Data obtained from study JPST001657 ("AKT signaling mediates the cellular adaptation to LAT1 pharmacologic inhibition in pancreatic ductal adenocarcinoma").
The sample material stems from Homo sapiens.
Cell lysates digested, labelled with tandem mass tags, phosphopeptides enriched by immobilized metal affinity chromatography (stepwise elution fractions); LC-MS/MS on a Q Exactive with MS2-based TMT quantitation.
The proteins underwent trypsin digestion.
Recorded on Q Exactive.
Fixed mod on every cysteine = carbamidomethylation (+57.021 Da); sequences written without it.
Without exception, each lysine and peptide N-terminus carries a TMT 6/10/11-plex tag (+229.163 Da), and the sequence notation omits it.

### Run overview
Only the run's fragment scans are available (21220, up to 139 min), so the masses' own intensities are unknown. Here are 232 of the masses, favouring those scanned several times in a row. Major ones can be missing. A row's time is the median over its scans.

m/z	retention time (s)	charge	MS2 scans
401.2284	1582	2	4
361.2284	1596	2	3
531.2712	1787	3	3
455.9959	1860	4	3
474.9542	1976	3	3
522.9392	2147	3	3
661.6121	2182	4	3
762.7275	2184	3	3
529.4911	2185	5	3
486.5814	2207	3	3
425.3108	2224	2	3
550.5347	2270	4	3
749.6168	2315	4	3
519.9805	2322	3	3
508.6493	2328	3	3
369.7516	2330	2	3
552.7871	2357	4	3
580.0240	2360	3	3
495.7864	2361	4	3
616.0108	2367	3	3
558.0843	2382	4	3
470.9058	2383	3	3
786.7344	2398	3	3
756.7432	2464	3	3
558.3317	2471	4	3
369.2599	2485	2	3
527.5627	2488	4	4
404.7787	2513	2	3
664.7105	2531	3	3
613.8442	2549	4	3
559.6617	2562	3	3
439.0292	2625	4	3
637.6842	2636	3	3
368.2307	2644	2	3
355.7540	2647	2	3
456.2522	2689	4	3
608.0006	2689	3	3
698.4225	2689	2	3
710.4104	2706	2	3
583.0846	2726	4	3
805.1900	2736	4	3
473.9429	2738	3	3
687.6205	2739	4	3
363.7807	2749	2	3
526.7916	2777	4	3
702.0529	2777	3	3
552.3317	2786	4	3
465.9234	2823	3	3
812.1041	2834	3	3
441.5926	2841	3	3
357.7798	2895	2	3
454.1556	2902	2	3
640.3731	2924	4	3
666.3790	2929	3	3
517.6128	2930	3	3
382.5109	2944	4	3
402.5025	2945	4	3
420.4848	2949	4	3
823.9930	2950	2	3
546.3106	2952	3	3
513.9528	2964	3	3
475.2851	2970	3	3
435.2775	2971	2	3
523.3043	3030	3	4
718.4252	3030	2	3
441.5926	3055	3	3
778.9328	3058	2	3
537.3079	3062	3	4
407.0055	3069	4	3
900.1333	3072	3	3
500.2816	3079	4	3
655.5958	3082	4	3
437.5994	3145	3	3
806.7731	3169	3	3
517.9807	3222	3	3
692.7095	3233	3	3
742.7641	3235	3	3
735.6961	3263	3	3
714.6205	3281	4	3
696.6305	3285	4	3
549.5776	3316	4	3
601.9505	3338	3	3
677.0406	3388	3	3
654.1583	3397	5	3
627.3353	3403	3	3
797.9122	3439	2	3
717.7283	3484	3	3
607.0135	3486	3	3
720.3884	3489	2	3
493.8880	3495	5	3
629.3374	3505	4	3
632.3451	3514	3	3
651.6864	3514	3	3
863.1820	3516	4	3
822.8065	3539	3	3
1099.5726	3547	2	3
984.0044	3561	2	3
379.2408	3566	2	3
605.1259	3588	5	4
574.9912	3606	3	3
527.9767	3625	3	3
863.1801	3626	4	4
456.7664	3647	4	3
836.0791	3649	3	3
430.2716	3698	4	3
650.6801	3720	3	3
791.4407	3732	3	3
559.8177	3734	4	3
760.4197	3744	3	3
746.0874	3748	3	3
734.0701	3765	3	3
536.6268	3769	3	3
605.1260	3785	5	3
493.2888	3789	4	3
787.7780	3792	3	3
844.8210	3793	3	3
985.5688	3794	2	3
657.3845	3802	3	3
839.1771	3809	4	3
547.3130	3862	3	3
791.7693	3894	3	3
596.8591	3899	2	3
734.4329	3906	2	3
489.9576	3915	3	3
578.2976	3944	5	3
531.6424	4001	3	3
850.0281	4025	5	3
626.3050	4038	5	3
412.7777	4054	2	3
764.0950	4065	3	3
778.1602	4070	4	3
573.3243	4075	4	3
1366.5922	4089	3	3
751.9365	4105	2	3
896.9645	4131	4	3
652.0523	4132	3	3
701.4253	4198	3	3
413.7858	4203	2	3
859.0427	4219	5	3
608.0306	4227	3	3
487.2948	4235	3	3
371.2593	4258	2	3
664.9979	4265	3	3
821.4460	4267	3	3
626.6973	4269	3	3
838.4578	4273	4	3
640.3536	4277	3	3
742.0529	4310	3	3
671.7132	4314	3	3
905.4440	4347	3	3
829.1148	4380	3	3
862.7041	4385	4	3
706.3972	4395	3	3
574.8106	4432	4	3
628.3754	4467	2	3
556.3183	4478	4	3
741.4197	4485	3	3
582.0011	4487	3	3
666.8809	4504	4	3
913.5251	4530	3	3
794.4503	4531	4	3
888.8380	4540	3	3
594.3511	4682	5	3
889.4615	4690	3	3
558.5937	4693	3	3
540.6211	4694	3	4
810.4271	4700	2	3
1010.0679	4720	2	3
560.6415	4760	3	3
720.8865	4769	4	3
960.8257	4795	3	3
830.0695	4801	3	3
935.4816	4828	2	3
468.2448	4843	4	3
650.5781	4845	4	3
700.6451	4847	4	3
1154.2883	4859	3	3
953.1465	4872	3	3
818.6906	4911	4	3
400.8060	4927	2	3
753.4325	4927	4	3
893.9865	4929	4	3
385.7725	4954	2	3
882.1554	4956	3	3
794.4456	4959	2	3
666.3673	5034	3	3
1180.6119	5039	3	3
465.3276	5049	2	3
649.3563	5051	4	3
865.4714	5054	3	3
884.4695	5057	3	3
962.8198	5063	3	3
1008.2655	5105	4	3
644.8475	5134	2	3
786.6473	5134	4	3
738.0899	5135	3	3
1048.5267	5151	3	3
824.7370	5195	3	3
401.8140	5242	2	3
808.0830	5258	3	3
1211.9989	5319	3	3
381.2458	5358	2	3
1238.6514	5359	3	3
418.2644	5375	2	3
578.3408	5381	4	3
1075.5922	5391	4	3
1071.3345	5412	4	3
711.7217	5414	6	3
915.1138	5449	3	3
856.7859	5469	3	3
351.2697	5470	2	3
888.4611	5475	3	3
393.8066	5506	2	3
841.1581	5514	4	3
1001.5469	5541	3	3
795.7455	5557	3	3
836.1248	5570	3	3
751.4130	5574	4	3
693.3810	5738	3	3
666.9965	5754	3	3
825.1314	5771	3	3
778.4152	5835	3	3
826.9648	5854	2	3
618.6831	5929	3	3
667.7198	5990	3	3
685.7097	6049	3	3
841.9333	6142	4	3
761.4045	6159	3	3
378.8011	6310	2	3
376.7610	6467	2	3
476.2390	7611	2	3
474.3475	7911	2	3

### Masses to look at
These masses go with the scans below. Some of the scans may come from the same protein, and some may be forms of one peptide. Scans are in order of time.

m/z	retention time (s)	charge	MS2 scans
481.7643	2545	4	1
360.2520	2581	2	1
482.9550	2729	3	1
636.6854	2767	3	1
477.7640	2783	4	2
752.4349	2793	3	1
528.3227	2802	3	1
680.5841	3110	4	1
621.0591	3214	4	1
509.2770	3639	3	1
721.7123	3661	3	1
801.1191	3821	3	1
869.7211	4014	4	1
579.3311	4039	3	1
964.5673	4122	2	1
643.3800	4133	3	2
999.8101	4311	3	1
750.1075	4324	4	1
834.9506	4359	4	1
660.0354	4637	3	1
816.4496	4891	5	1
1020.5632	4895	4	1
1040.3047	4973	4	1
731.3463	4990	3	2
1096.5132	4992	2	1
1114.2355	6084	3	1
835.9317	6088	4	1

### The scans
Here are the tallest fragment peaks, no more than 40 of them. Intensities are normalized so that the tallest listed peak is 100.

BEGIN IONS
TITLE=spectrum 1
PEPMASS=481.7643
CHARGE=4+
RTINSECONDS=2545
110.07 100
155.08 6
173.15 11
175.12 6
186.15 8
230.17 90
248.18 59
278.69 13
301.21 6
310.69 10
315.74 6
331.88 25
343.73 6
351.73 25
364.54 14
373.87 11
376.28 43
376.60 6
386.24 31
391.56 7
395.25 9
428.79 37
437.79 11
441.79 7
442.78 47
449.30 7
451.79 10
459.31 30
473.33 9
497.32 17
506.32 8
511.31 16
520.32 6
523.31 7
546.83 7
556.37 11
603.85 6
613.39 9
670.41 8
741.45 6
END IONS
Proposed sequence: KDS[Phospho]IHAGGPM[Oxidation]K
Match confidence: 0.99
Protein: Serine/threonine-protein phosphatase 2B catalytic subunit gamma isoform (PPP3CC, P48454)
Labelled peaks: 110.07 [immonium H]; 155.08 [int. GP]; 230.17 [intact tag]; 278.69 [y3-CH4SO^2]; 310.69 [y3^2]; 351.73 [b2^2]; 373.87 [b5^3]; 376.28 [y1]; 386.24 [b3-H3PO4^2]; 442.78 [b4-H3PO4^2]; 459.31 [y2-CH4SO]; 511.31 [b5-H3PO4^2]; 523.31 [y2]; 546.83 [b6-H3PO4^2]; 556.37 [y3-CH4SO]; 603.85 [b8-H3PO4^2]; 613.39 [y4-CH4SO]; 670.41 [y5-CH4SO]; 741.45 [y6-CH4SO]

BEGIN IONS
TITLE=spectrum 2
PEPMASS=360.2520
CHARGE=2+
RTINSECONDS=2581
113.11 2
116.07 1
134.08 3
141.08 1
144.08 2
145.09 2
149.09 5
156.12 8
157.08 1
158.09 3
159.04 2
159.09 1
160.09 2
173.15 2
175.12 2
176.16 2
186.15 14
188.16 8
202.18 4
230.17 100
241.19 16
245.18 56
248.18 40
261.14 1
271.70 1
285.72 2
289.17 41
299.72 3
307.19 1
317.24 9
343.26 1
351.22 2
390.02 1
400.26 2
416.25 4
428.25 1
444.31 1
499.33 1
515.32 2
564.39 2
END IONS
Proposed sequence: no confident match

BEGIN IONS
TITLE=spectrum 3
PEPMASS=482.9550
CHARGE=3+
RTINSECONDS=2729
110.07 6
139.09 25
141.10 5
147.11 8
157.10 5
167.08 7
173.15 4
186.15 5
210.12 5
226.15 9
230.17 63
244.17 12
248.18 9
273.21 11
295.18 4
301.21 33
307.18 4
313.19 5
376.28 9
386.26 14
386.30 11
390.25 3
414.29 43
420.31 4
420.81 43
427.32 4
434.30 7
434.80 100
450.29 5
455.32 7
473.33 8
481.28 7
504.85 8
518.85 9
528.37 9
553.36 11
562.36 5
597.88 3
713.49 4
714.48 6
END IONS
Proposed sequence: no reliable match

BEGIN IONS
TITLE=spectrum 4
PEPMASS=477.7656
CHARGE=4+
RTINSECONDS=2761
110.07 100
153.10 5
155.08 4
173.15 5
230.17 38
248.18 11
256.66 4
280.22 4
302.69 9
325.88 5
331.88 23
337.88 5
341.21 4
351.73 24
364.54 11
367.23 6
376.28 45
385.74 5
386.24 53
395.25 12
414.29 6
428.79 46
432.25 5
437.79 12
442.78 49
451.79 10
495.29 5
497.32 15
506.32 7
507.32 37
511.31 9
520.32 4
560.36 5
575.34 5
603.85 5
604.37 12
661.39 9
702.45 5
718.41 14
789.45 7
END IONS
Against scan 1, this peptide measures about 15.99 Da lighter. The peaks in common include that scan's b2^2 and y1. Moved by the same mass, divided by the ion's charge: that scan's y2 to 507.32, y3^2 to 302.69.
Proposed sequence: KDS[Phospho]IHAGGPMK
Match confidence: 0.99
Protein: Serine/threonine-protein phosphatase 2B catalytic subunit gamma isoform (PPP3CC, P48454)
Labelled peaks: 110.07 [immonium H]; 155.08 [int. GP]; 230.17 [intact tag]; 302.69 [y3^2]; 351.73 [b2^2]; 376.28 [y1]; 386.24 [b3-H3PO4^2]; 442.78 [b4-H3PO4^2]; 507.32 [y2]; 511.31 [b5-H3PO4^2]; 575.34 [b7-H3PO4^2]; 603.85 [b8-H3PO4^2]; 604.37 [y3]; 661.39 [y4]; 702.45 [b2]; 718.41 [y5]; 789.45 [y6]

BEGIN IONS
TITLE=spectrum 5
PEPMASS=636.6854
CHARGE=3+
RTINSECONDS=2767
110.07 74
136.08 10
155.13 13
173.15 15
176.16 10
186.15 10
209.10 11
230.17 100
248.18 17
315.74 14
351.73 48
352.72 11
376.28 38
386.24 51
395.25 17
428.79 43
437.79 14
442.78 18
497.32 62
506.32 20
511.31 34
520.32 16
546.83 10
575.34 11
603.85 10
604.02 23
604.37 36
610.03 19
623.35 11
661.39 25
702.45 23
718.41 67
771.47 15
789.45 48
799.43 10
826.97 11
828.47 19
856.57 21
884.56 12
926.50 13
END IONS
Same neutral mass as scan 4, at another charge and at about the same time. The peaks in common include that scan's b2, b2^2, y1, y3, y4, y5 and y6.
Proposed sequence: KDS[Phospho]IHAGGPMK
Match confidence: 0.99
Protein: Serine/threonine-protein phosphatase 2B catalytic subunit gamma isoform (PPP3CC, P48454)
Labelled peaks: 110.07 [immonium H]; 209.10 [int. HA]; 230.17 [intact tag]; 351.73 [b2^2]; 376.28 [y1]; 386.24 [b3-H3PO4^2]; 442.78 [b4-H3PO4^2]; 511.31 [b5-H3PO4^2]; 546.83 [b6-H3PO4^2]; 575.34 [b7-H3PO4^2]; 603.85 [b8-H3PO4^2]; 604.02 [prec-H3PO4^3]; 604.37 [y3]; 661.39 [y4]; 702.45 [b2]; 718.41 [y5]; 771.47 [b3-H3PO4]; 789.45 [y6]; 884.56 [b4-H3PO4]; 926.50 [y7]

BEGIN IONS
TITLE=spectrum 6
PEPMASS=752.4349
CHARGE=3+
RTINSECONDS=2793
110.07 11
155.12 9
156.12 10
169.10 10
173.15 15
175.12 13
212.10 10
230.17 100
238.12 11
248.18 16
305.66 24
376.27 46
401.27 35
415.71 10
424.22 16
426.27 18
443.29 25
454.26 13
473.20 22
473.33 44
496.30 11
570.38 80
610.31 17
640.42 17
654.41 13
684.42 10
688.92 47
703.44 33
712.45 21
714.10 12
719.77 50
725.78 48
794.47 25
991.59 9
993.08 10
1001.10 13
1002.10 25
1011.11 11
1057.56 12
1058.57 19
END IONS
Proposed sequence: GRPPAEKLS[Phospho]PNPPK
Match confidence: 0.99
Protein: SWI/SNF-related matrix-associated actin-dependent regulator of chromatin subfamily A member 2 (SMARCA2, P51531)
Labelled peaks: 230.17 [intact tag]; 376.27 [y1]; 426.27 [b2-NH3]; 443.29 [b2]; 473.33 [y2]; 570.38 [y3]; 654.41 [b8^2]; 684.42 [y4]; 688.92 [b9-H3PO4^2]; 719.77 [prec-H3PO4^3]; 794.47 [b11-H3PO4^2]

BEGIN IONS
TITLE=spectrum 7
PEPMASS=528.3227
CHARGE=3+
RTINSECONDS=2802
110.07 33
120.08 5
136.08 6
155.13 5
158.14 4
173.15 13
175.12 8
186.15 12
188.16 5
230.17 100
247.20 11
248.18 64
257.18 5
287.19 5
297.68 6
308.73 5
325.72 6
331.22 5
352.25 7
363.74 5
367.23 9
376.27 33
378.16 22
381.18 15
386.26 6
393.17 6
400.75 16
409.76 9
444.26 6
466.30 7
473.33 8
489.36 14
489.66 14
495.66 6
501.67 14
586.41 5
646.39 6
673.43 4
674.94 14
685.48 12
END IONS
Proposed sequence: GKSS[Phospho]PVLK
Match confidence: 0.60
Next best: GKS[Phospho]SPVLK, probability 0.10
Protein: Zinc finger CCCH domain-containing protein 3 (ZC3H3, Q8IXZ2), if the peptide is right
Labelled peaks for the first candidate: 230.17 [intact tag]; 287.19 [b1]; 376.27 [y1]; 400.75 [b4-H3PO4^2]; 489.36 [y2]; 495.66 [prec-H3PO4^3]; 685.48 [y4]

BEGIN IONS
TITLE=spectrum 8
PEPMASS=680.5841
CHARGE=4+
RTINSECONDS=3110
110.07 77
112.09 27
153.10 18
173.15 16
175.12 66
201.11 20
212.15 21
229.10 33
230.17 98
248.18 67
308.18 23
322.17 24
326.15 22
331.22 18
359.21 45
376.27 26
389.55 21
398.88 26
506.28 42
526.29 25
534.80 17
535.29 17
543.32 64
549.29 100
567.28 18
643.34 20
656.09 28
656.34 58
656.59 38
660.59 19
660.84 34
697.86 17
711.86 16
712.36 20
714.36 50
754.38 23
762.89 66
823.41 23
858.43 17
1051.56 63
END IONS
Proposed sequence: EFHSAGRT[Phospho]PPMMPGSQRPLSAR
Match confidence: 0.90
Protein: Erbin (ERBIN, Q96RT1)
Labelled peaks: 110.07 [immonium H]; 112.09 [immonium R-NH3]; 175.12 [y1]; 201.11 [int. PM-CO]; 229.10 [int. PM]; 230.17 [intact tag]; 322.17 [b3^2]; 326.15 [int. PPM]; 331.22 [a1]; 359.21 [b1]; 506.28 [b2]; 526.29 [y10-NH3^2]; 534.80 [y10^2]; 543.32 [y5]; 549.29 [b8-H3PO4^2]; 643.34 [b3]; 656.09 [prec-H3PO4^4]; 656.34 [prec-H3PO4^4 isotope]; 656.59 [prec-H3PO4^4 2nd isotope]; 711.86 [b11-H3PO4^2]; 712.36 [b4-H2O]; 714.36 [y13^2]; 754.38 [y14-NH3^2]; 762.89 [y14^2]; 858.43 [b6]; 1051.56 [y10-NH3]

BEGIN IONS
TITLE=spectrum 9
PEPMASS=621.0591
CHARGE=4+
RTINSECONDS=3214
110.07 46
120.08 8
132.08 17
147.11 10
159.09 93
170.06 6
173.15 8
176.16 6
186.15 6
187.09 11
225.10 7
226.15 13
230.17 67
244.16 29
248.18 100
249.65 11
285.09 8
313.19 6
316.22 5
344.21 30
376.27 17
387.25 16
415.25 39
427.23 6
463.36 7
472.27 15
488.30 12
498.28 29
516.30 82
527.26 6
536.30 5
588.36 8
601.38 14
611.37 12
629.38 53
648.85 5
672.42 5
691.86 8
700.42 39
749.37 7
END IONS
Proposed sequence: NATLAWDSSHSSIQNS[Phospho]PK
Match confidence: 0.80
Next best: NATLAWDSSHSS[Phospho]IQNSPK, probability 0.10
Protein: ATP-binding cassette sub-family C member 5 (ABCC5, O15440)
Labelled peaks for the first candidate: 110.07 [immonium H]; 159.09 [immonium W]; 225.10 [int. SH]; 230.17 [intact tag]; 316.22 [a1]; 344.21 [b1]; 376.27 [y1]; 387.25 [a2]; 415.25 [b2]; 488.30 [a3]; 498.28 [b3-H2O]; 516.30 [b3]; 536.30 [y8-H3PO4^2]; 601.38 [a4]; 611.37 [b4-H2O]; 629.38 [b4]; 672.42 [a5]; 691.86 [y11-H3PO4^2]; 700.42 [b5]; 749.37 [y12-H3PO4^2]

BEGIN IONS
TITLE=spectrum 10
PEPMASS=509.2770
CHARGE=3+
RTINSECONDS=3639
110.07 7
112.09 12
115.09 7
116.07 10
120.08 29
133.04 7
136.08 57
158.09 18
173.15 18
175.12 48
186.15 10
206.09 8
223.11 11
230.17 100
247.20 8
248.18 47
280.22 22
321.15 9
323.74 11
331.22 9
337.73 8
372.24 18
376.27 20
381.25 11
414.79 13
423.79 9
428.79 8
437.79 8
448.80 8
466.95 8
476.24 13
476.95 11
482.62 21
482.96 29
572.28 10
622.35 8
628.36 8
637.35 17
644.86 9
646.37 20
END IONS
Proposed sequence: KSS[Phospho]IFSYR
Match confidence: 0.80
Next best: KS[Phospho]SIFSYR, probability 0.15
Protein: Fanconi anemia group M protein (FANCM, Q8IYD8)
Labelled peaks for the first candidate: 112.09 [immonium R-NH3]; 120.08 [immonium F]; 136.08 [immonium Y]; 158.09 [y1-NH3]; 175.12 [y1]; 230.17 [intact tag]; 321.15 [y2-NH3]; 337.73 [b2^2]; 372.24 [b3-H3PO4^2]; 428.79 [b4-H3PO4^2]; 572.28 [y4]

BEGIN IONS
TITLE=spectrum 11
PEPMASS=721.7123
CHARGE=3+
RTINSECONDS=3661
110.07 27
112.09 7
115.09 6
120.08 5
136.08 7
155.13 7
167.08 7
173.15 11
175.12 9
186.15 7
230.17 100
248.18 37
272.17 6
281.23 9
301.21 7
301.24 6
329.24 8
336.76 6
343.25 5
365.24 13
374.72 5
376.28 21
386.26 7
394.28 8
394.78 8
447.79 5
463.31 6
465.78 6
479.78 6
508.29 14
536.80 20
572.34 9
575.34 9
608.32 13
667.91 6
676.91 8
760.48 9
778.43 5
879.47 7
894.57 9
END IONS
Proposed sequence: no peptide assigned

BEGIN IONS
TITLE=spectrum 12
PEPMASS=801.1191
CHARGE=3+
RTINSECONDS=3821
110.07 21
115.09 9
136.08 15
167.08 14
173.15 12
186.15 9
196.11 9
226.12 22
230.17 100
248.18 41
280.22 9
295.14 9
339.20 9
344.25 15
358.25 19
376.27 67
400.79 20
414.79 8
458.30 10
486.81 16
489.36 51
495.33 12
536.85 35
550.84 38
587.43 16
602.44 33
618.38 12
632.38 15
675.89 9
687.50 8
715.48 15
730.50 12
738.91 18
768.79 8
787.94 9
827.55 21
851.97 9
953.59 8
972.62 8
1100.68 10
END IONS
Proposed sequence: KQISGQYSGS[Phospho]PQLLK
Match confidence: 0.98
Protein: Dedicator of cytokinesis protein 7 (DOCK7, Q96N67)
Labelled peaks: 136.08 [immonium Y]; 226.12 [int. PQ]; 230.17 [intact tag]; 339.20 [int. PQL]; 358.25 [b2^2]; 376.27 [y1]; 414.79 [b3^2]; 458.30 [b4^2]; 486.81 [b5^2]; 489.36 [y2]; 550.84 [b6^2]; 587.43 [b1]; 602.44 [y3]; 632.38 [b7^2]; 675.89 [b8^2]; 687.50 [a2]; 715.48 [b2]; 730.50 [y4]; 738.91 [b10-H3PO4^2]; 827.55 [y5]; 953.59 [y7-H3PO4]; 972.62 [b5]; 1100.68 [b6]

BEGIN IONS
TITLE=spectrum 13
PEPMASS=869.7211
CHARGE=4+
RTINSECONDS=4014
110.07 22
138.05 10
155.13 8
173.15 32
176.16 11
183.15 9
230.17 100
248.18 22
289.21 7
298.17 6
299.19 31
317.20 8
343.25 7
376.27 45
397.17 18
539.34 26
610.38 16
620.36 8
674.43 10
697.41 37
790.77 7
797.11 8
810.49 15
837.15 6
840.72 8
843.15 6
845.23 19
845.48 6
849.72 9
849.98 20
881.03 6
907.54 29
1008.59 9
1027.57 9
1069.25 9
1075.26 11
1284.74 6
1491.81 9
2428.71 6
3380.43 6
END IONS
Proposed sequence: S[Phospho]PSGDRPAVGHSGLKPLSGETPLSAYK
Match confidence: 0.85
Protein: Zinc finger CCCH domain-containing protein 3 (ZC3H3, Q8IXZ2)
Labelled peaks: 110.07 [immonium H]; 230.17 [intact tag]; 298.17 [int. PLS]; 376.27 [y1]; 397.17 [b1]; 539.34 [y2]; 610.38 [y3]; 697.41 [y4]; 810.49 [y5]; 845.23 [prec-H3PO4^4]; 845.48 [prec-H3PO4^4 isotope]; 907.54 [y6]; 1008.59 [y7]; 1491.81 [y12]

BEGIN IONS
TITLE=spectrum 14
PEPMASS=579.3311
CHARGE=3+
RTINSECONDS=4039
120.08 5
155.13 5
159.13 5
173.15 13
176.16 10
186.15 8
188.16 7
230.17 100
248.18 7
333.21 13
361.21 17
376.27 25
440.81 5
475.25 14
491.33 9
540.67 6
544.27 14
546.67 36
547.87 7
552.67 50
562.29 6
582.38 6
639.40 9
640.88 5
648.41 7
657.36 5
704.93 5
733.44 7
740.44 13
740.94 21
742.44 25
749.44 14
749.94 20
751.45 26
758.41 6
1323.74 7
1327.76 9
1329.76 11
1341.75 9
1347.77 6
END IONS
Proposed sequence: MNS[Phospho]LTFKK
Match confidence: 0.95
Protein: Dedicator of cytokinesis protein 7 (DOCK7, Q96N67)
Labelled peaks: 120.08 [immonium F]; 230.17 [intact tag]; 333.21 [a1]; 361.21 [b1]; 376.27 [y1]; 440.81 [y3^2]; 475.25 [b2]; 491.33 [y4^2]; 544.27 [b3-H3PO4]; 546.67 [prec-H3PO4^3]; 547.87 [y5^2]; 582.38 [y6-H3PO4^2]; 639.40 [y7-H3PO4^2]; 657.36 [b4-H3PO4]; 758.41 [b5-H3PO4]

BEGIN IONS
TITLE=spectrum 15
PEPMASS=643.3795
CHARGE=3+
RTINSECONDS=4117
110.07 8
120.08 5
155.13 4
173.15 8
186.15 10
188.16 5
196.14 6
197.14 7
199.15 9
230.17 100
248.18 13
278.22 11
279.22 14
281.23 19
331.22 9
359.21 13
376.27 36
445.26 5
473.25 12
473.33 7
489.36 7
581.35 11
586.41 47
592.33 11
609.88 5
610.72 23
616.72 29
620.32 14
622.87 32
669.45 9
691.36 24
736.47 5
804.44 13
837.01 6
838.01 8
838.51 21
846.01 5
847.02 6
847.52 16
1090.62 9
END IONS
Proposed sequence: ENFALKT[Phospho]PLK
Match confidence: 0.99
Protein: Hyaluronan mediated motility receptor (HMMR, O75330)
Labelled peaks: 120.08 [immonium F]; 230.17 [intact tag]; 331.22 [a1]; 359.21 [b1]; 376.27 [y1]; 445.26 [a2]; 473.25 [b2]; 489.36 [y2]; 581.35 [b6^2]; 586.41 [y3]; 592.33 [a3]; 610.72 [prec-H3PO4^3]; 620.32 [b3]; 622.87 [b7-H3PO4^2]; 669.45 [y4-H3PO4]; 691.36 [b4]; 736.47 [y9-H3PO4^2]; 804.44 [b5]

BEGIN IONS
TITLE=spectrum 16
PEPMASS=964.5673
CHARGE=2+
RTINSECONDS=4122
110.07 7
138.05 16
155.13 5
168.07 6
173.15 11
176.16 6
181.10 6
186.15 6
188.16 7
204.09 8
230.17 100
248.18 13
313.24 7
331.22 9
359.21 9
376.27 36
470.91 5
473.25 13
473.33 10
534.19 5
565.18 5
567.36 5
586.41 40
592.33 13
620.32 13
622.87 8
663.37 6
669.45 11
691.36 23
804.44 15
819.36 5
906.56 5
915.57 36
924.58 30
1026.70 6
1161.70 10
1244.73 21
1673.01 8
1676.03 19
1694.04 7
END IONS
The same neutral mass as scan 15, at another charge and at about the same time. Recurring here: scan 15's b1, b2, b3, b4, b5, y1 and y3.
Proposed sequence: ENFALKT[Phospho]PLK
Match confidence: 0.99
Protein: Hyaluronan mediated motility receptor (HMMR, O75330)
Labelled peaks: 230.17 [intact tag]; 331.22 [a1]; 359.21 [b1]; 376.27 [y1]; 473.25 [b2]; 586.41 [y3]; 592.33 [a3]; 620.32 [b3]; 622.87 [b7-H3PO4^2]; 663.37 [a4]; 669.45 [y4-H3PO4]; 691.36 [b4]; 804.44 [b5]; 915.57 [prec-H3PO4^2]; 1026.70 [y5-H3PO4]; 1161.70 [b6]; 1244.73 [b7-H3PO4]

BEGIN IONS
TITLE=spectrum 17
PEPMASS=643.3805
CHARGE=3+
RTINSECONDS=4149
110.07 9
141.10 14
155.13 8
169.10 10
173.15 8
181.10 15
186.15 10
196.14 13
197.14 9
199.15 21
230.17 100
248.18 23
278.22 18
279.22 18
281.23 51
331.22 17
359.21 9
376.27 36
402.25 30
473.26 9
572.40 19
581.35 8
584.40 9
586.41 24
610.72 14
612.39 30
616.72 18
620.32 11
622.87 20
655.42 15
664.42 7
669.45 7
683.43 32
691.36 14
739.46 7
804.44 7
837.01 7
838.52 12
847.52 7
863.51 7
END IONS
The same neutral mass as scan 16, at another charge and at about the same time. Shared peaks include scan 16's b1, b2, b3, b4, b5, y1 and y3.
Proposed sequence: ENFALKT[Phospho]PLK
Match confidence: 0.99
Protein: Hyaluronan mediated motility receptor (HMMR, O75330)
Labelled peaks: 230.17 [intact tag]; 331.22 [a1]; 359.21 [b1]; 376.27 [y1]; 473.26 [b2]; 581.35 [b6^2]; 586.41 [y3]; 610.72 [prec-H3PO4^3]; 620.32 [b3]; 622.87 [b7-H3PO4^2]; 669.45 [y4-H3PO4]; 691.36 [b4]; 804.44 [b5]

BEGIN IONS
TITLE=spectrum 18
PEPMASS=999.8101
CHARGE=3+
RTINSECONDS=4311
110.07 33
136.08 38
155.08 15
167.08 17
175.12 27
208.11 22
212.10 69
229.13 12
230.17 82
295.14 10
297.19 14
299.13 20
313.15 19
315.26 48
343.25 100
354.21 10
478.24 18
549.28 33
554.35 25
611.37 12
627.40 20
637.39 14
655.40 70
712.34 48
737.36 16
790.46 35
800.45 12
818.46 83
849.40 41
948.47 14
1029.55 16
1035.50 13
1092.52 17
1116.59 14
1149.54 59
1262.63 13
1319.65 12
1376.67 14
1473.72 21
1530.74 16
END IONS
Proposed sequence: LPNTYPNSSS[Phospho]PGPGGLGGSVHYATMAR
Match confidence: 0.80
Next best: LPNTYPNSS[Phospho]SPGPGGLGGSVHYATMAR, probability 0.20
Protein: Dedicator of cytokinesis protein 7 (DOCK7, Q96N67)
Labelled peaks for the first candidate: 110.07 [immonium H]; 136.08 [immonium Y]; 155.08 [int. PG]; 175.12 [y1]; 212.10 [int. PN]; 229.13 [y2-NH3]; 230.17 [intact tag]; 295.14 [int. PNT-H2O]; 299.13 [int. PNS]; 313.15 [int. PNT]; 315.26 [a1]; 343.25 [b1]; 478.24 [y4]; 549.28 [y5]; 554.35 [b3]; 627.40 [a4]; 637.39 [b4-H2O]; 655.40 [b4]; 712.34 [y6]; 737.36 [y15^2]; 790.46 [a5]; 800.45 [b5-H2O]; 818.46 [b5]; 849.40 [y7]; 948.47 [y8]; 1029.55 [b7]; 1035.50 [y9]; 1092.52 [y10]; 1116.59 [b8]; 1149.54 [y11]; 1262.63 [y12]; 1319.65 [y13]; 1376.67 [y14]; 1473.72 [y15]; 1530.74 [y16]

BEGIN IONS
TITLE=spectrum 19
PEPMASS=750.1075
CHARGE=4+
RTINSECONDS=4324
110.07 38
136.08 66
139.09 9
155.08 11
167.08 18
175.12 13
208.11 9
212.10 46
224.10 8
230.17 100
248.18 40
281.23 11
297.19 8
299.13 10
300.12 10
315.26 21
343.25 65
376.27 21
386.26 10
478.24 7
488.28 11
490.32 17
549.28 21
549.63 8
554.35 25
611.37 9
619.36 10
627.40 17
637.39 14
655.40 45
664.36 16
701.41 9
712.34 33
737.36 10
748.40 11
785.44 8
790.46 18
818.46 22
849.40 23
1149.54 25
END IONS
Proposed sequence: LPNTYPNSSS[Phospho]PGPGGLGGSVHYATMAR
Match confidence: 0.55
Next best: LPNTYPNS[Phospho]SSPGPGGLGGSVHYATMAR, probability 0.15; LPNTYPNSS[Phospho]SPGPGGLGGSVHYATMAR, probability 0.15
Protein: Dedicator of cytokinesis protein 7 (DOCK7, Q96N67)
Labelled peaks for the first candidate: 110.07 [immonium H]; 136.08 [immonium Y]; 155.08 [int. PG]; 175.12 [y1]; 212.10 [int. PN]; 230.17 [intact tag]; 299.13 [int. PNS]; 315.26 [a1]; 343.25 [b1]; 478.24 [y4]; 549.28 [y5]; 554.35 [b3]; 627.40 [a4]; 637.39 [b4-H2O]; 655.40 [b4]; 712.34 [y6]; 737.36 [y15^2]; 790.46 [a5]; 818.46 [b5]; 849.40 [y7]; 1149.54 [y11]

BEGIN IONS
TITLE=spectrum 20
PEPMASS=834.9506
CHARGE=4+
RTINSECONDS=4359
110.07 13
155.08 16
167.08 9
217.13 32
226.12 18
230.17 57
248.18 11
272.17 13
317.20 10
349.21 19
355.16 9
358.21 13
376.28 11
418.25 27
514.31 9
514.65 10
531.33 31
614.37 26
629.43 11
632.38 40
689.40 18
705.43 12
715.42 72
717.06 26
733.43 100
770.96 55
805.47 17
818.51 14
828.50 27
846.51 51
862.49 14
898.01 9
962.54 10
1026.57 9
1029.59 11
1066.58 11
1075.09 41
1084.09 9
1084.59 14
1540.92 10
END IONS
Proposed sequence: STLTTLPFPGAEANS[Phospho]PGKAEAEKPR
Match confidence: 0.99
Protein: Macrophage immunometabolism regulator (MACIR, Q96GV9)
Labelled peaks: 155.08 [int. PG]; 226.12 [int. PGA]; 230.17 [intact tag]; 272.17 [y2]; 317.20 [b1]; 355.16 [int. PGAE]; 358.21 [int. LPF]; 418.25 [b2]; 514.31 [y10^3]; 514.65 [y10^3 isotope]; 531.33 [b3]; 614.37 [b4-H2O]; 629.43 [y3]; 632.38 [b4]; 705.43 [a5]; 715.42 [b5-H2O]; 733.43 [b5]; 770.96 [y10^2]; 805.47 [y11-H3PO4^2]; 818.51 [a6]; 828.50 [b6-H2O]; 846.51 [b6]; 862.49 [y12-H3PO4^2]; 898.01 [y13-H3PO4^2]; 962.54 [y14-H3PO4^2]; 1026.57 [y16-H3PO4^2]; 1029.59 [y7]; 1075.09 [y17-H3PO4^2]; 1540.92 [y10]

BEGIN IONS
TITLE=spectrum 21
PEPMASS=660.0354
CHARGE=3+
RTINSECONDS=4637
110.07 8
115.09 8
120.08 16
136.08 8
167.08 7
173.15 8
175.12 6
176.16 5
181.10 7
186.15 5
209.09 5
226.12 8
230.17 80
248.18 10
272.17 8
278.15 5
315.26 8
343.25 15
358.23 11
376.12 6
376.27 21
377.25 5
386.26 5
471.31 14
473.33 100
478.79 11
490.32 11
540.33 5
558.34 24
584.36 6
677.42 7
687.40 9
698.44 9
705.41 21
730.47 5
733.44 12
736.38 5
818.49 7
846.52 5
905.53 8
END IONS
Proposed sequence: QLSFISPPT[Phospho]PQPK
Match confidence: 0.80
Next best: QLSFIS[Phospho]PPTPQPK, probability 0.10
Protein: U4/U6 small nuclear ribonucleoprotein Prp3 (PRPF3, O43395)
Labelled peaks for the first candidate: 120.08 [immonium F]; 226.12 [int. PQ]; 230.17 [intact tag]; 358.23 [b1]; 376.12 [int. PPT[Phospho]]; 376.27 [y1]; 471.31 [b2]; 473.33 [y2]; 540.33 [b3-H2O]; 558.34 [b3]; 584.36 [y3-NH3]; 677.42 [a4]; 687.40 [b4-H2O]; 698.44 [y4]; 705.41 [b4]; 818.49 [b5]; 905.53 [b6]

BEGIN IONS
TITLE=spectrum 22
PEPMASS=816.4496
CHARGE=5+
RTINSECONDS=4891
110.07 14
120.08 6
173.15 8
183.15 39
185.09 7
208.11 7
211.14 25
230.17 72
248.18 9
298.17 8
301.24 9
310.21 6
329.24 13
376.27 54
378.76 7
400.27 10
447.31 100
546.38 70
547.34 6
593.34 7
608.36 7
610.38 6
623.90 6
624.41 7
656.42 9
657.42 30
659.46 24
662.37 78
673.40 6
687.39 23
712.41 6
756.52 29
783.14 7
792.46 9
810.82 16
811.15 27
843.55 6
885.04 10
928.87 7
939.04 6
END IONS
Proposed sequence: VAFDPEQKPLHGVLKT[Phospho]PTSS[Phospho]PASSPLVAK
Match confidence: 0.25
Next best: VAFDPEQKPLHGVLKTPTSS[Phospho]PAS[Phospho]SPLVAK, probability 0.15; VAFDPEQKPLHGVLKTPTS[Phospho]S[Phospho]PASSPLVAK, probability 0.10; VAFDPEQKPLHGVLKT[Phospho]PTSSPAS[Phospho]SPLVAK, probability 0.10
Protein: Ribosomal RNA processing protein 1 homolog B (RRP1B, Q14684), if the peptide is right
Labelled peaks for the first candidate: 110.07 [immonium H]; 120.08 [immonium F]; 183.15 [int. PL-CO]; 185.09 [int. SP]; 211.14 [int. PL]; 230.17 [intact tag]; 298.17 [int. SPL]; 301.24 [a1]; 310.21 [int. PLV]; 329.24 [b1]; 376.27 [y1]; 378.76 [y5^2]; 400.27 [b2]; 447.31 [y2]; 546.38 [y3]; 547.34 [b3]; 593.34 [b12^3]; 659.46 [y4]; 662.37 [b4]; 687.39 [b8^2]; 712.41 [int. PEQK]; 756.52 [y5]; 783.14 [b15^3]; 792.46 [b10^2]; 843.55 [y6]; 939.04 [b13^2]

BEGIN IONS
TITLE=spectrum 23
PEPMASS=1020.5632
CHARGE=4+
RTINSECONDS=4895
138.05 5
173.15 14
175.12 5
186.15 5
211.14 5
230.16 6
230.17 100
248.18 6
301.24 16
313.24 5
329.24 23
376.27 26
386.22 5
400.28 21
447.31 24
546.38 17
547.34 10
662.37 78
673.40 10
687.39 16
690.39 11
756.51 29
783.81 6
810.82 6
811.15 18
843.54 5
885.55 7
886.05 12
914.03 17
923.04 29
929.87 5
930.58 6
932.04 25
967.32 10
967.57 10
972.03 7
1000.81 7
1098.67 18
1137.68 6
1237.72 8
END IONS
Proposed sequence: VAFDPEQKPLHGVLKT[Phospho]PTSS[Phospho]PASSPLVAK via the M+1 peak
Match confidence: 0.45
Next best: VAFDPEQKPLHGVLKTPTS[Phospho]S[Phospho]PASSPLVAK via the M+1 peak, probability 0.15; VAFDPEQKPLHGVLKTPT[Phospho]SS[Phospho]PASSPLVAK via the M+1 peak, probability 0.10; VAFDPEQKPLHGVLKT[Phospho]PTS[Phospho]SPASSPLVAK via the M+1 peak, probability 0.10
Protein: Ribosomal RNA processing protein 1 homolog B (RRP1B, Q14684), if the peptide is right
Labelled peaks for the first candidate: 211.14 [int. PL]; 230.17 [intact tag]; 301.24 [a1]; 329.24 [b1]; 376.27 [y1]; 400.28 [b2]; 447.31 [y2]; 546.38 [y3]; 547.34 [b3]; 662.37 [b4]; 687.39 [b8^2]; 756.51 [y5]; 843.54 [y6]; 930.58 [y7]; 1098.67 [y9]

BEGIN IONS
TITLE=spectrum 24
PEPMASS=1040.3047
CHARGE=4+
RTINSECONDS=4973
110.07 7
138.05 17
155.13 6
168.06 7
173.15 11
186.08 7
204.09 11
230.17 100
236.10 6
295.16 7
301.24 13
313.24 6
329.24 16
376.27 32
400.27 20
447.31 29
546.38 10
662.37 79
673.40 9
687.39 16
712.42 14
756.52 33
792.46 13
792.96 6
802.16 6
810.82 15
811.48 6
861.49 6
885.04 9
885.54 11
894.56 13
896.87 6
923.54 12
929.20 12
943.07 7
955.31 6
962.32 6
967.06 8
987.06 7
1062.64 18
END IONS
Proposed sequence: VAFDPEQKPLHGVLKT[Phospho]PTSS[Phospho]PASS[Phospho]PLVAK
Match confidence: 0.20
Next best: VAFDPEQKPLHGVLKTPTSS[Phospho]PAS[Phospho]S[Phospho]PLVAK, probability 0.10; VAFDPEQKPLHGVLKTPTS[Phospho]S[Phospho]PASS[Phospho]PLVAK, probability 0.10; VAFDPEQKPLHGVLKT[Phospho]PTSSPAS[Phospho]S[Phospho]PLVAK, probability 0.05
Protein: Ribosomal RNA processing protein 1 homolog B (RRP1B, Q14684), if the peptide is right
Labelled peaks for the first candidate: 110.07 [immonium H]; 230.17 [intact tag]; 301.24 [a1]; 329.24 [b1]; 376.27 [y1]; 400.27 [b2]; 447.31 [y2]; 546.38 [y3]; 662.37 [b4]; 687.39 [b8^2]; 712.42 [int. PEQK]; 756.52 [y5]; 792.46 [b10^2]; 987.06 [b14-NH3^2]

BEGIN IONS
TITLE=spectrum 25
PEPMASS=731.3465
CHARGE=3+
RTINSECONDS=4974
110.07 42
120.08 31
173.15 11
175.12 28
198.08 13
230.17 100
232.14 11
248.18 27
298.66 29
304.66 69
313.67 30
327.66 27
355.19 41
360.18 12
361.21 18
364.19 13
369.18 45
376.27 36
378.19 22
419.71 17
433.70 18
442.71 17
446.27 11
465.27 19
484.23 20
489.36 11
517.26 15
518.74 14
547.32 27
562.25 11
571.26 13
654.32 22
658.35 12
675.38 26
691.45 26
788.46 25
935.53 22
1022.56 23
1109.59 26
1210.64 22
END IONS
Proposed sequence: MSS[Phospho]HTETSSFLQTLTGR
Match confidence: 0.50
Next best: MS[Phospho]SHTETSSFLQTLTGR, probability 0.45
Protein: Dedicator of cytokinesis protein 7 (DOCK7, Q96N67)
Labelled peaks for the first candidate: 110.07 [immonium H]; 120.08 [immonium F]; 175.12 [y1]; 230.17 [intact tag]; 232.14 [y2]; 327.66 [b4-H3PO4^2]; 361.21 [b1]; 378.19 [b5-H3PO4^2]; 442.71 [b6-H3PO4^2]; 446.27 [y4]; 517.26 [b3-H3PO4]; 547.32 [y5]; 654.32 [b4-H3PO4]; 658.35 [y6-NH3]; 675.38 [y6]; 788.46 [y7]; 935.53 [y8]; 1022.56 [y9]; 1109.59 [y10]; 1210.64 [y11]

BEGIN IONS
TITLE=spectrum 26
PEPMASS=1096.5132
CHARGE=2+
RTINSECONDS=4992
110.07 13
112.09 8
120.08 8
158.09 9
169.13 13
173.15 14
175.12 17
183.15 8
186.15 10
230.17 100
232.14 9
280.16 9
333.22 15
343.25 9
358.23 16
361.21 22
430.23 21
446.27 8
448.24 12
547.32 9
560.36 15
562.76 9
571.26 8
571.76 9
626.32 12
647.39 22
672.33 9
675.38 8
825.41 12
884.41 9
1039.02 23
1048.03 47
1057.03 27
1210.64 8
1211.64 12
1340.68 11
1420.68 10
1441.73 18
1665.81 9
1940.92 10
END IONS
Proposed sequence: MSSHT[Phospho]ETSSFLQTLTGR
Match confidence: 0.85
Protein: Dedicator of cytokinesis protein 7 (DOCK7, Q96N67)
Labelled peaks: 110.07 [immonium H]; 112.09 [immonium R-NH3]; 120.08 [immonium F]; 158.09 [y1-NH3]; 175.12 [y1]; 230.17 [intact tag]; 232.14 [y2]; 333.22 [a1]; 361.21 [b1]; 430.23 [b2-H2O]; 446.27 [y4]; 448.24 [b2]; 547.32 [y5]; 672.33 [b4]; 675.38 [y6]; 884.41 [b6-H3PO4]; 1210.64 [y11]

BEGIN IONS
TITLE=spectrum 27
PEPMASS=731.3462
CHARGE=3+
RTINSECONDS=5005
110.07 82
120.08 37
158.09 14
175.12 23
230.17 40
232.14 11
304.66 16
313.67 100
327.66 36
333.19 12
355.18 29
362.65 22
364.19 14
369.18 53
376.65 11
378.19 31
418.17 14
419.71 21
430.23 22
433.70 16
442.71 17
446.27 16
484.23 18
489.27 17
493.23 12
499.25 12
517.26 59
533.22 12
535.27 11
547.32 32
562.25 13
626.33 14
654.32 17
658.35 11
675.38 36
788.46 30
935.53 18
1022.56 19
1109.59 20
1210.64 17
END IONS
Same neutral mass as scan 26, in a different charge state and at about the same time. A modification may sit on another residue here, which would move the fragments between the two sites. Shared peaks include that scan's y1, y2, y4, y5, y6 and y11.
Proposed sequence: MS[Phospho]SHTETSSFLQTLTGR
Match confidence: 0.85
Next best: MSS[Phospho]HTETSSFLQTLTGR, probability 0.15
Protein: Dedicator of cytokinesis protein 7 (DOCK7, Q96N67)
Labelled peaks for the first candidate: 110.07 [immonium H]; 120.08 [immonium F]; 158.09 [y1-NH3]; 175.12 [y1]; 230.17 [intact tag]; 232.14 [y2]; 327.66 [b4-H3PO4^2]; 333.19 [y3]; 376.65 [b4^2]; 378.19 [b5-H3PO4^2]; 418.17 [b5-H2O^2]; 430.23 [b2-H3PO4]; 442.71 [b6-H3PO4^2]; 446.27 [y4]; 493.23 [b7-H3PO4^2]; 517.26 [b3-H3PO4]; 533.22 [b7-H2O^2]; 547.32 [y5]; 654.32 [b4-H3PO4]; 658.35 [y6-NH3]; 675.38 [y6]; 788.46 [y7]; 935.53 [y8]; 1022.56 [y9]; 1109.59 [y10]; 1210.64 [y11]

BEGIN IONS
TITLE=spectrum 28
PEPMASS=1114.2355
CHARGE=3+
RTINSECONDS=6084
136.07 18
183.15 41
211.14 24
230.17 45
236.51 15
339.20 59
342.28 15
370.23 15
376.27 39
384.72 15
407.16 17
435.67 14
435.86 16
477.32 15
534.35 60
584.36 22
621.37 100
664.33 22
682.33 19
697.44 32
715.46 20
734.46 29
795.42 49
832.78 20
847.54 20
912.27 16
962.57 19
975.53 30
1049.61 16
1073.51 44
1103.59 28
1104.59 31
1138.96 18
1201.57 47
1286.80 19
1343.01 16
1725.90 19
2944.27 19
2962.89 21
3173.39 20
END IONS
Proposed sequence: S[Phospho]ATLLYDQPLQVFTGSSSSSDLISGTK
Match confidence: 0.90
Next best: SAT[Phospho]LLYDQPLQVFTGSSSSSDLISGTK, probability 0.10
Protein: Erbin (ERBIN, Q96RT1)
Labelled peaks for the first candidate: 136.07 [immonium Y]; 183.15 [int. PL-CO]; 211.14 [int. PL]; 230.17 [intact tag]; 339.20 [int. QPL]; 370.23 [b2-H3PO4]; 376.27 [y1]; 407.16 [int. YDQ]; 477.32 [y2]; 534.35 [y3]; 584.36 [b4-H3PO4]; 621.37 [y4]; 664.33 [b4-H2O]; 682.33 [b4]; 697.44 [b5-H3PO4]; 734.46 [y5]; 795.42 [b5]; 847.54 [y6]; 962.57 [y7]; 975.53 [b7-H3PO4]; 1049.61 [y8]; 1073.51 [b7]; 1103.59 [b8-H3PO4]; 1104.59 [b8-H3PO4 isotope]; 1201.57 [b8]

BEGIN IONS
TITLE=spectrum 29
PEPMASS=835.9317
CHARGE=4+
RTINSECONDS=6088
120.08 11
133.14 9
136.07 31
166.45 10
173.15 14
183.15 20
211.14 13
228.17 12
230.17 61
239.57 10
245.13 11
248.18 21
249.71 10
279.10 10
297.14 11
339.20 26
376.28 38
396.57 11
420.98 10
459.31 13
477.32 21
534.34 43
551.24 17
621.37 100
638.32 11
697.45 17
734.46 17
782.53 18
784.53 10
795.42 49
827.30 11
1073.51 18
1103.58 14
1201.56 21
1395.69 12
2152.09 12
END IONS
The same neutral mass as scan 28, at another charge and at about the same time. Recurring here: scan 28's b5, b7, b8, y1, y2, y3, y4 and y5.
Proposed sequence: S[Phospho]ATLLYDQPLQVFTGSSSSSDLISGTK
Match confidence: 0.60
Next best: SAT[Phospho]LLYDQPLQVFTGSSSSSDLISGTK, probability 0.30
Protein: Erbin (ERBIN, Q96RT1)
Labelled peaks for the first candidate: 120.08 [immonium F]; 136.07 [immonium Y]; 183.15 [int. PL-CO]; 211.14 [int. PL]; 230.17 [intact tag]; 279.10 [int. YD]; 339.20 [int. QPL]; 376.28 [y1]; 459.31 [y2-H2O]; 477.32 [y2]; 534.34 [y3]; 551.24 [b3-H2O]; 621.37 [y4]; 697.45 [b5-H3PO4]; 734.46 [y5]; 795.42 [b5]; 1073.51 [b7]; 1103.58 [b8-H3PO4]; 1201.56 [b8]

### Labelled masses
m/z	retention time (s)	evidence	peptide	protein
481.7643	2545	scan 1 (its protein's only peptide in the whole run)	KDS[Phospho]IHAGGPM[Oxidation]K	PPP3CC (rests on one peptide)
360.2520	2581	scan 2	unassigned	-
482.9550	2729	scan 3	unassigned	-
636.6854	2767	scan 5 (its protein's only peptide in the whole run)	KDS[Phospho]IHAGGPMK	PPP3CC (rests on one peptide)
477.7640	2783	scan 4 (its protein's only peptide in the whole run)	KDS[Phospho]IHAGGPMK	PPP3CC (rests on one peptide)
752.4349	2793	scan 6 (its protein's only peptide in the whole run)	GRPPAEKLS[Phospho]PNPPK	SMARCA2 (rests on one peptide)
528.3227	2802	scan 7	GKSS[Phospho]PVLK (uncertain)	ZC3H3, if the peptide is right
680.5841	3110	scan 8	EFHSAGRT[Phospho]PPMMPGSQRPLSAR	ERBIN
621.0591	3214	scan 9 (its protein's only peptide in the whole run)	NATLAWDSSHSSIQNS[Phospho]PK (site uncertain)	ABCC5 (rests on one peptide)
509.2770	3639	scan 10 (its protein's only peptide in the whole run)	KSS[Phospho]IFSYR (site uncertain)	FANCM (rests on one peptide)
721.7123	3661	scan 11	unassigned	-
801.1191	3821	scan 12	KQISGQYSGS[Phospho]PQLLK	DOCK7
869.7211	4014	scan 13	S[Phospho]PSGDRPAVGHSGLKPLSGETPLSAYK	ZC3H3
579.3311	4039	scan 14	MNS[Phospho]LTFKK	DOCK7
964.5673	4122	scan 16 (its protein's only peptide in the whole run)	ENFALKT[Phospho]PLK	HMMR (rests on one peptide)
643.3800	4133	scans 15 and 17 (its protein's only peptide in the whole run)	ENFALKT[Phospho]PLK	HMMR (rests on one peptide)
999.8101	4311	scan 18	LPNTYPNSSS[Phospho]PGPGGLGGSVHYATMAR (site uncertain)	DOCK7
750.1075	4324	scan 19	LPNTYPNSSS[Phospho]PGPGGLGGSVHYATMAR (site uncertain)	DOCK7
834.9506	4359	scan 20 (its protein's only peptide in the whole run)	STLTTLPFPGAEANS[Phospho]PGKAEAEKPR	MACIR (rests on one peptide)
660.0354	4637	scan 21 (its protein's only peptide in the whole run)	QLSFISPPT[Phospho]PQPK (site uncertain)	PRPF3 (rests on one peptide)
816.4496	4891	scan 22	VAFDPEQKPLHGVLKT[Phospho]PTSS[Phospho]PASSPLVAK (only a guess)	RRP1B, if the peptide is right
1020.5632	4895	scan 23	VAFDPEQKPLHGVLKT[Phospho]PTSS[Phospho]PASSPLVAK via the M+1 peak (only a guess)	RRP1B, if the peptide is right
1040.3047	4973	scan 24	VAFDPEQKPLHGVLKT[Phospho]PTSS[Phospho]PASS[Phospho]PLVAK (only a guess)	RRP1B, if the peptide is right
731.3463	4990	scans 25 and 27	MS[Phospho]SHTETSSFLQTLTGR (site uncertain)	DOCK7
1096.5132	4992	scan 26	MSSHT[Phospho]ETSSFLQTLTGR	DOCK7
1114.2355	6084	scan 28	S[Phospho]ATLLYDQPLQVFTGSSSSSDLISGTK (site uncertain)	ERBIN
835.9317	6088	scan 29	S[Phospho]ATLLYDQPLQVFTGSSSSSDLISGTK (site uncertain)	ERBIN

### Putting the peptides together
- Scans 8, 28 and 29: 2 peptides of Erbin (ERBIN, Q96RT1). These scans cover residues 915-941 and 1109-1130 of its 1412 residues.
- Scans 12, 14, 18, 19, 25, 26 and 27: 4 peptides of Dedicator of cytokinesis protein 7 (DOCK7, Q96N67). These scans cover residues 21-35, 855-881, 962-978 and 1381-1388 of its 2140 residues.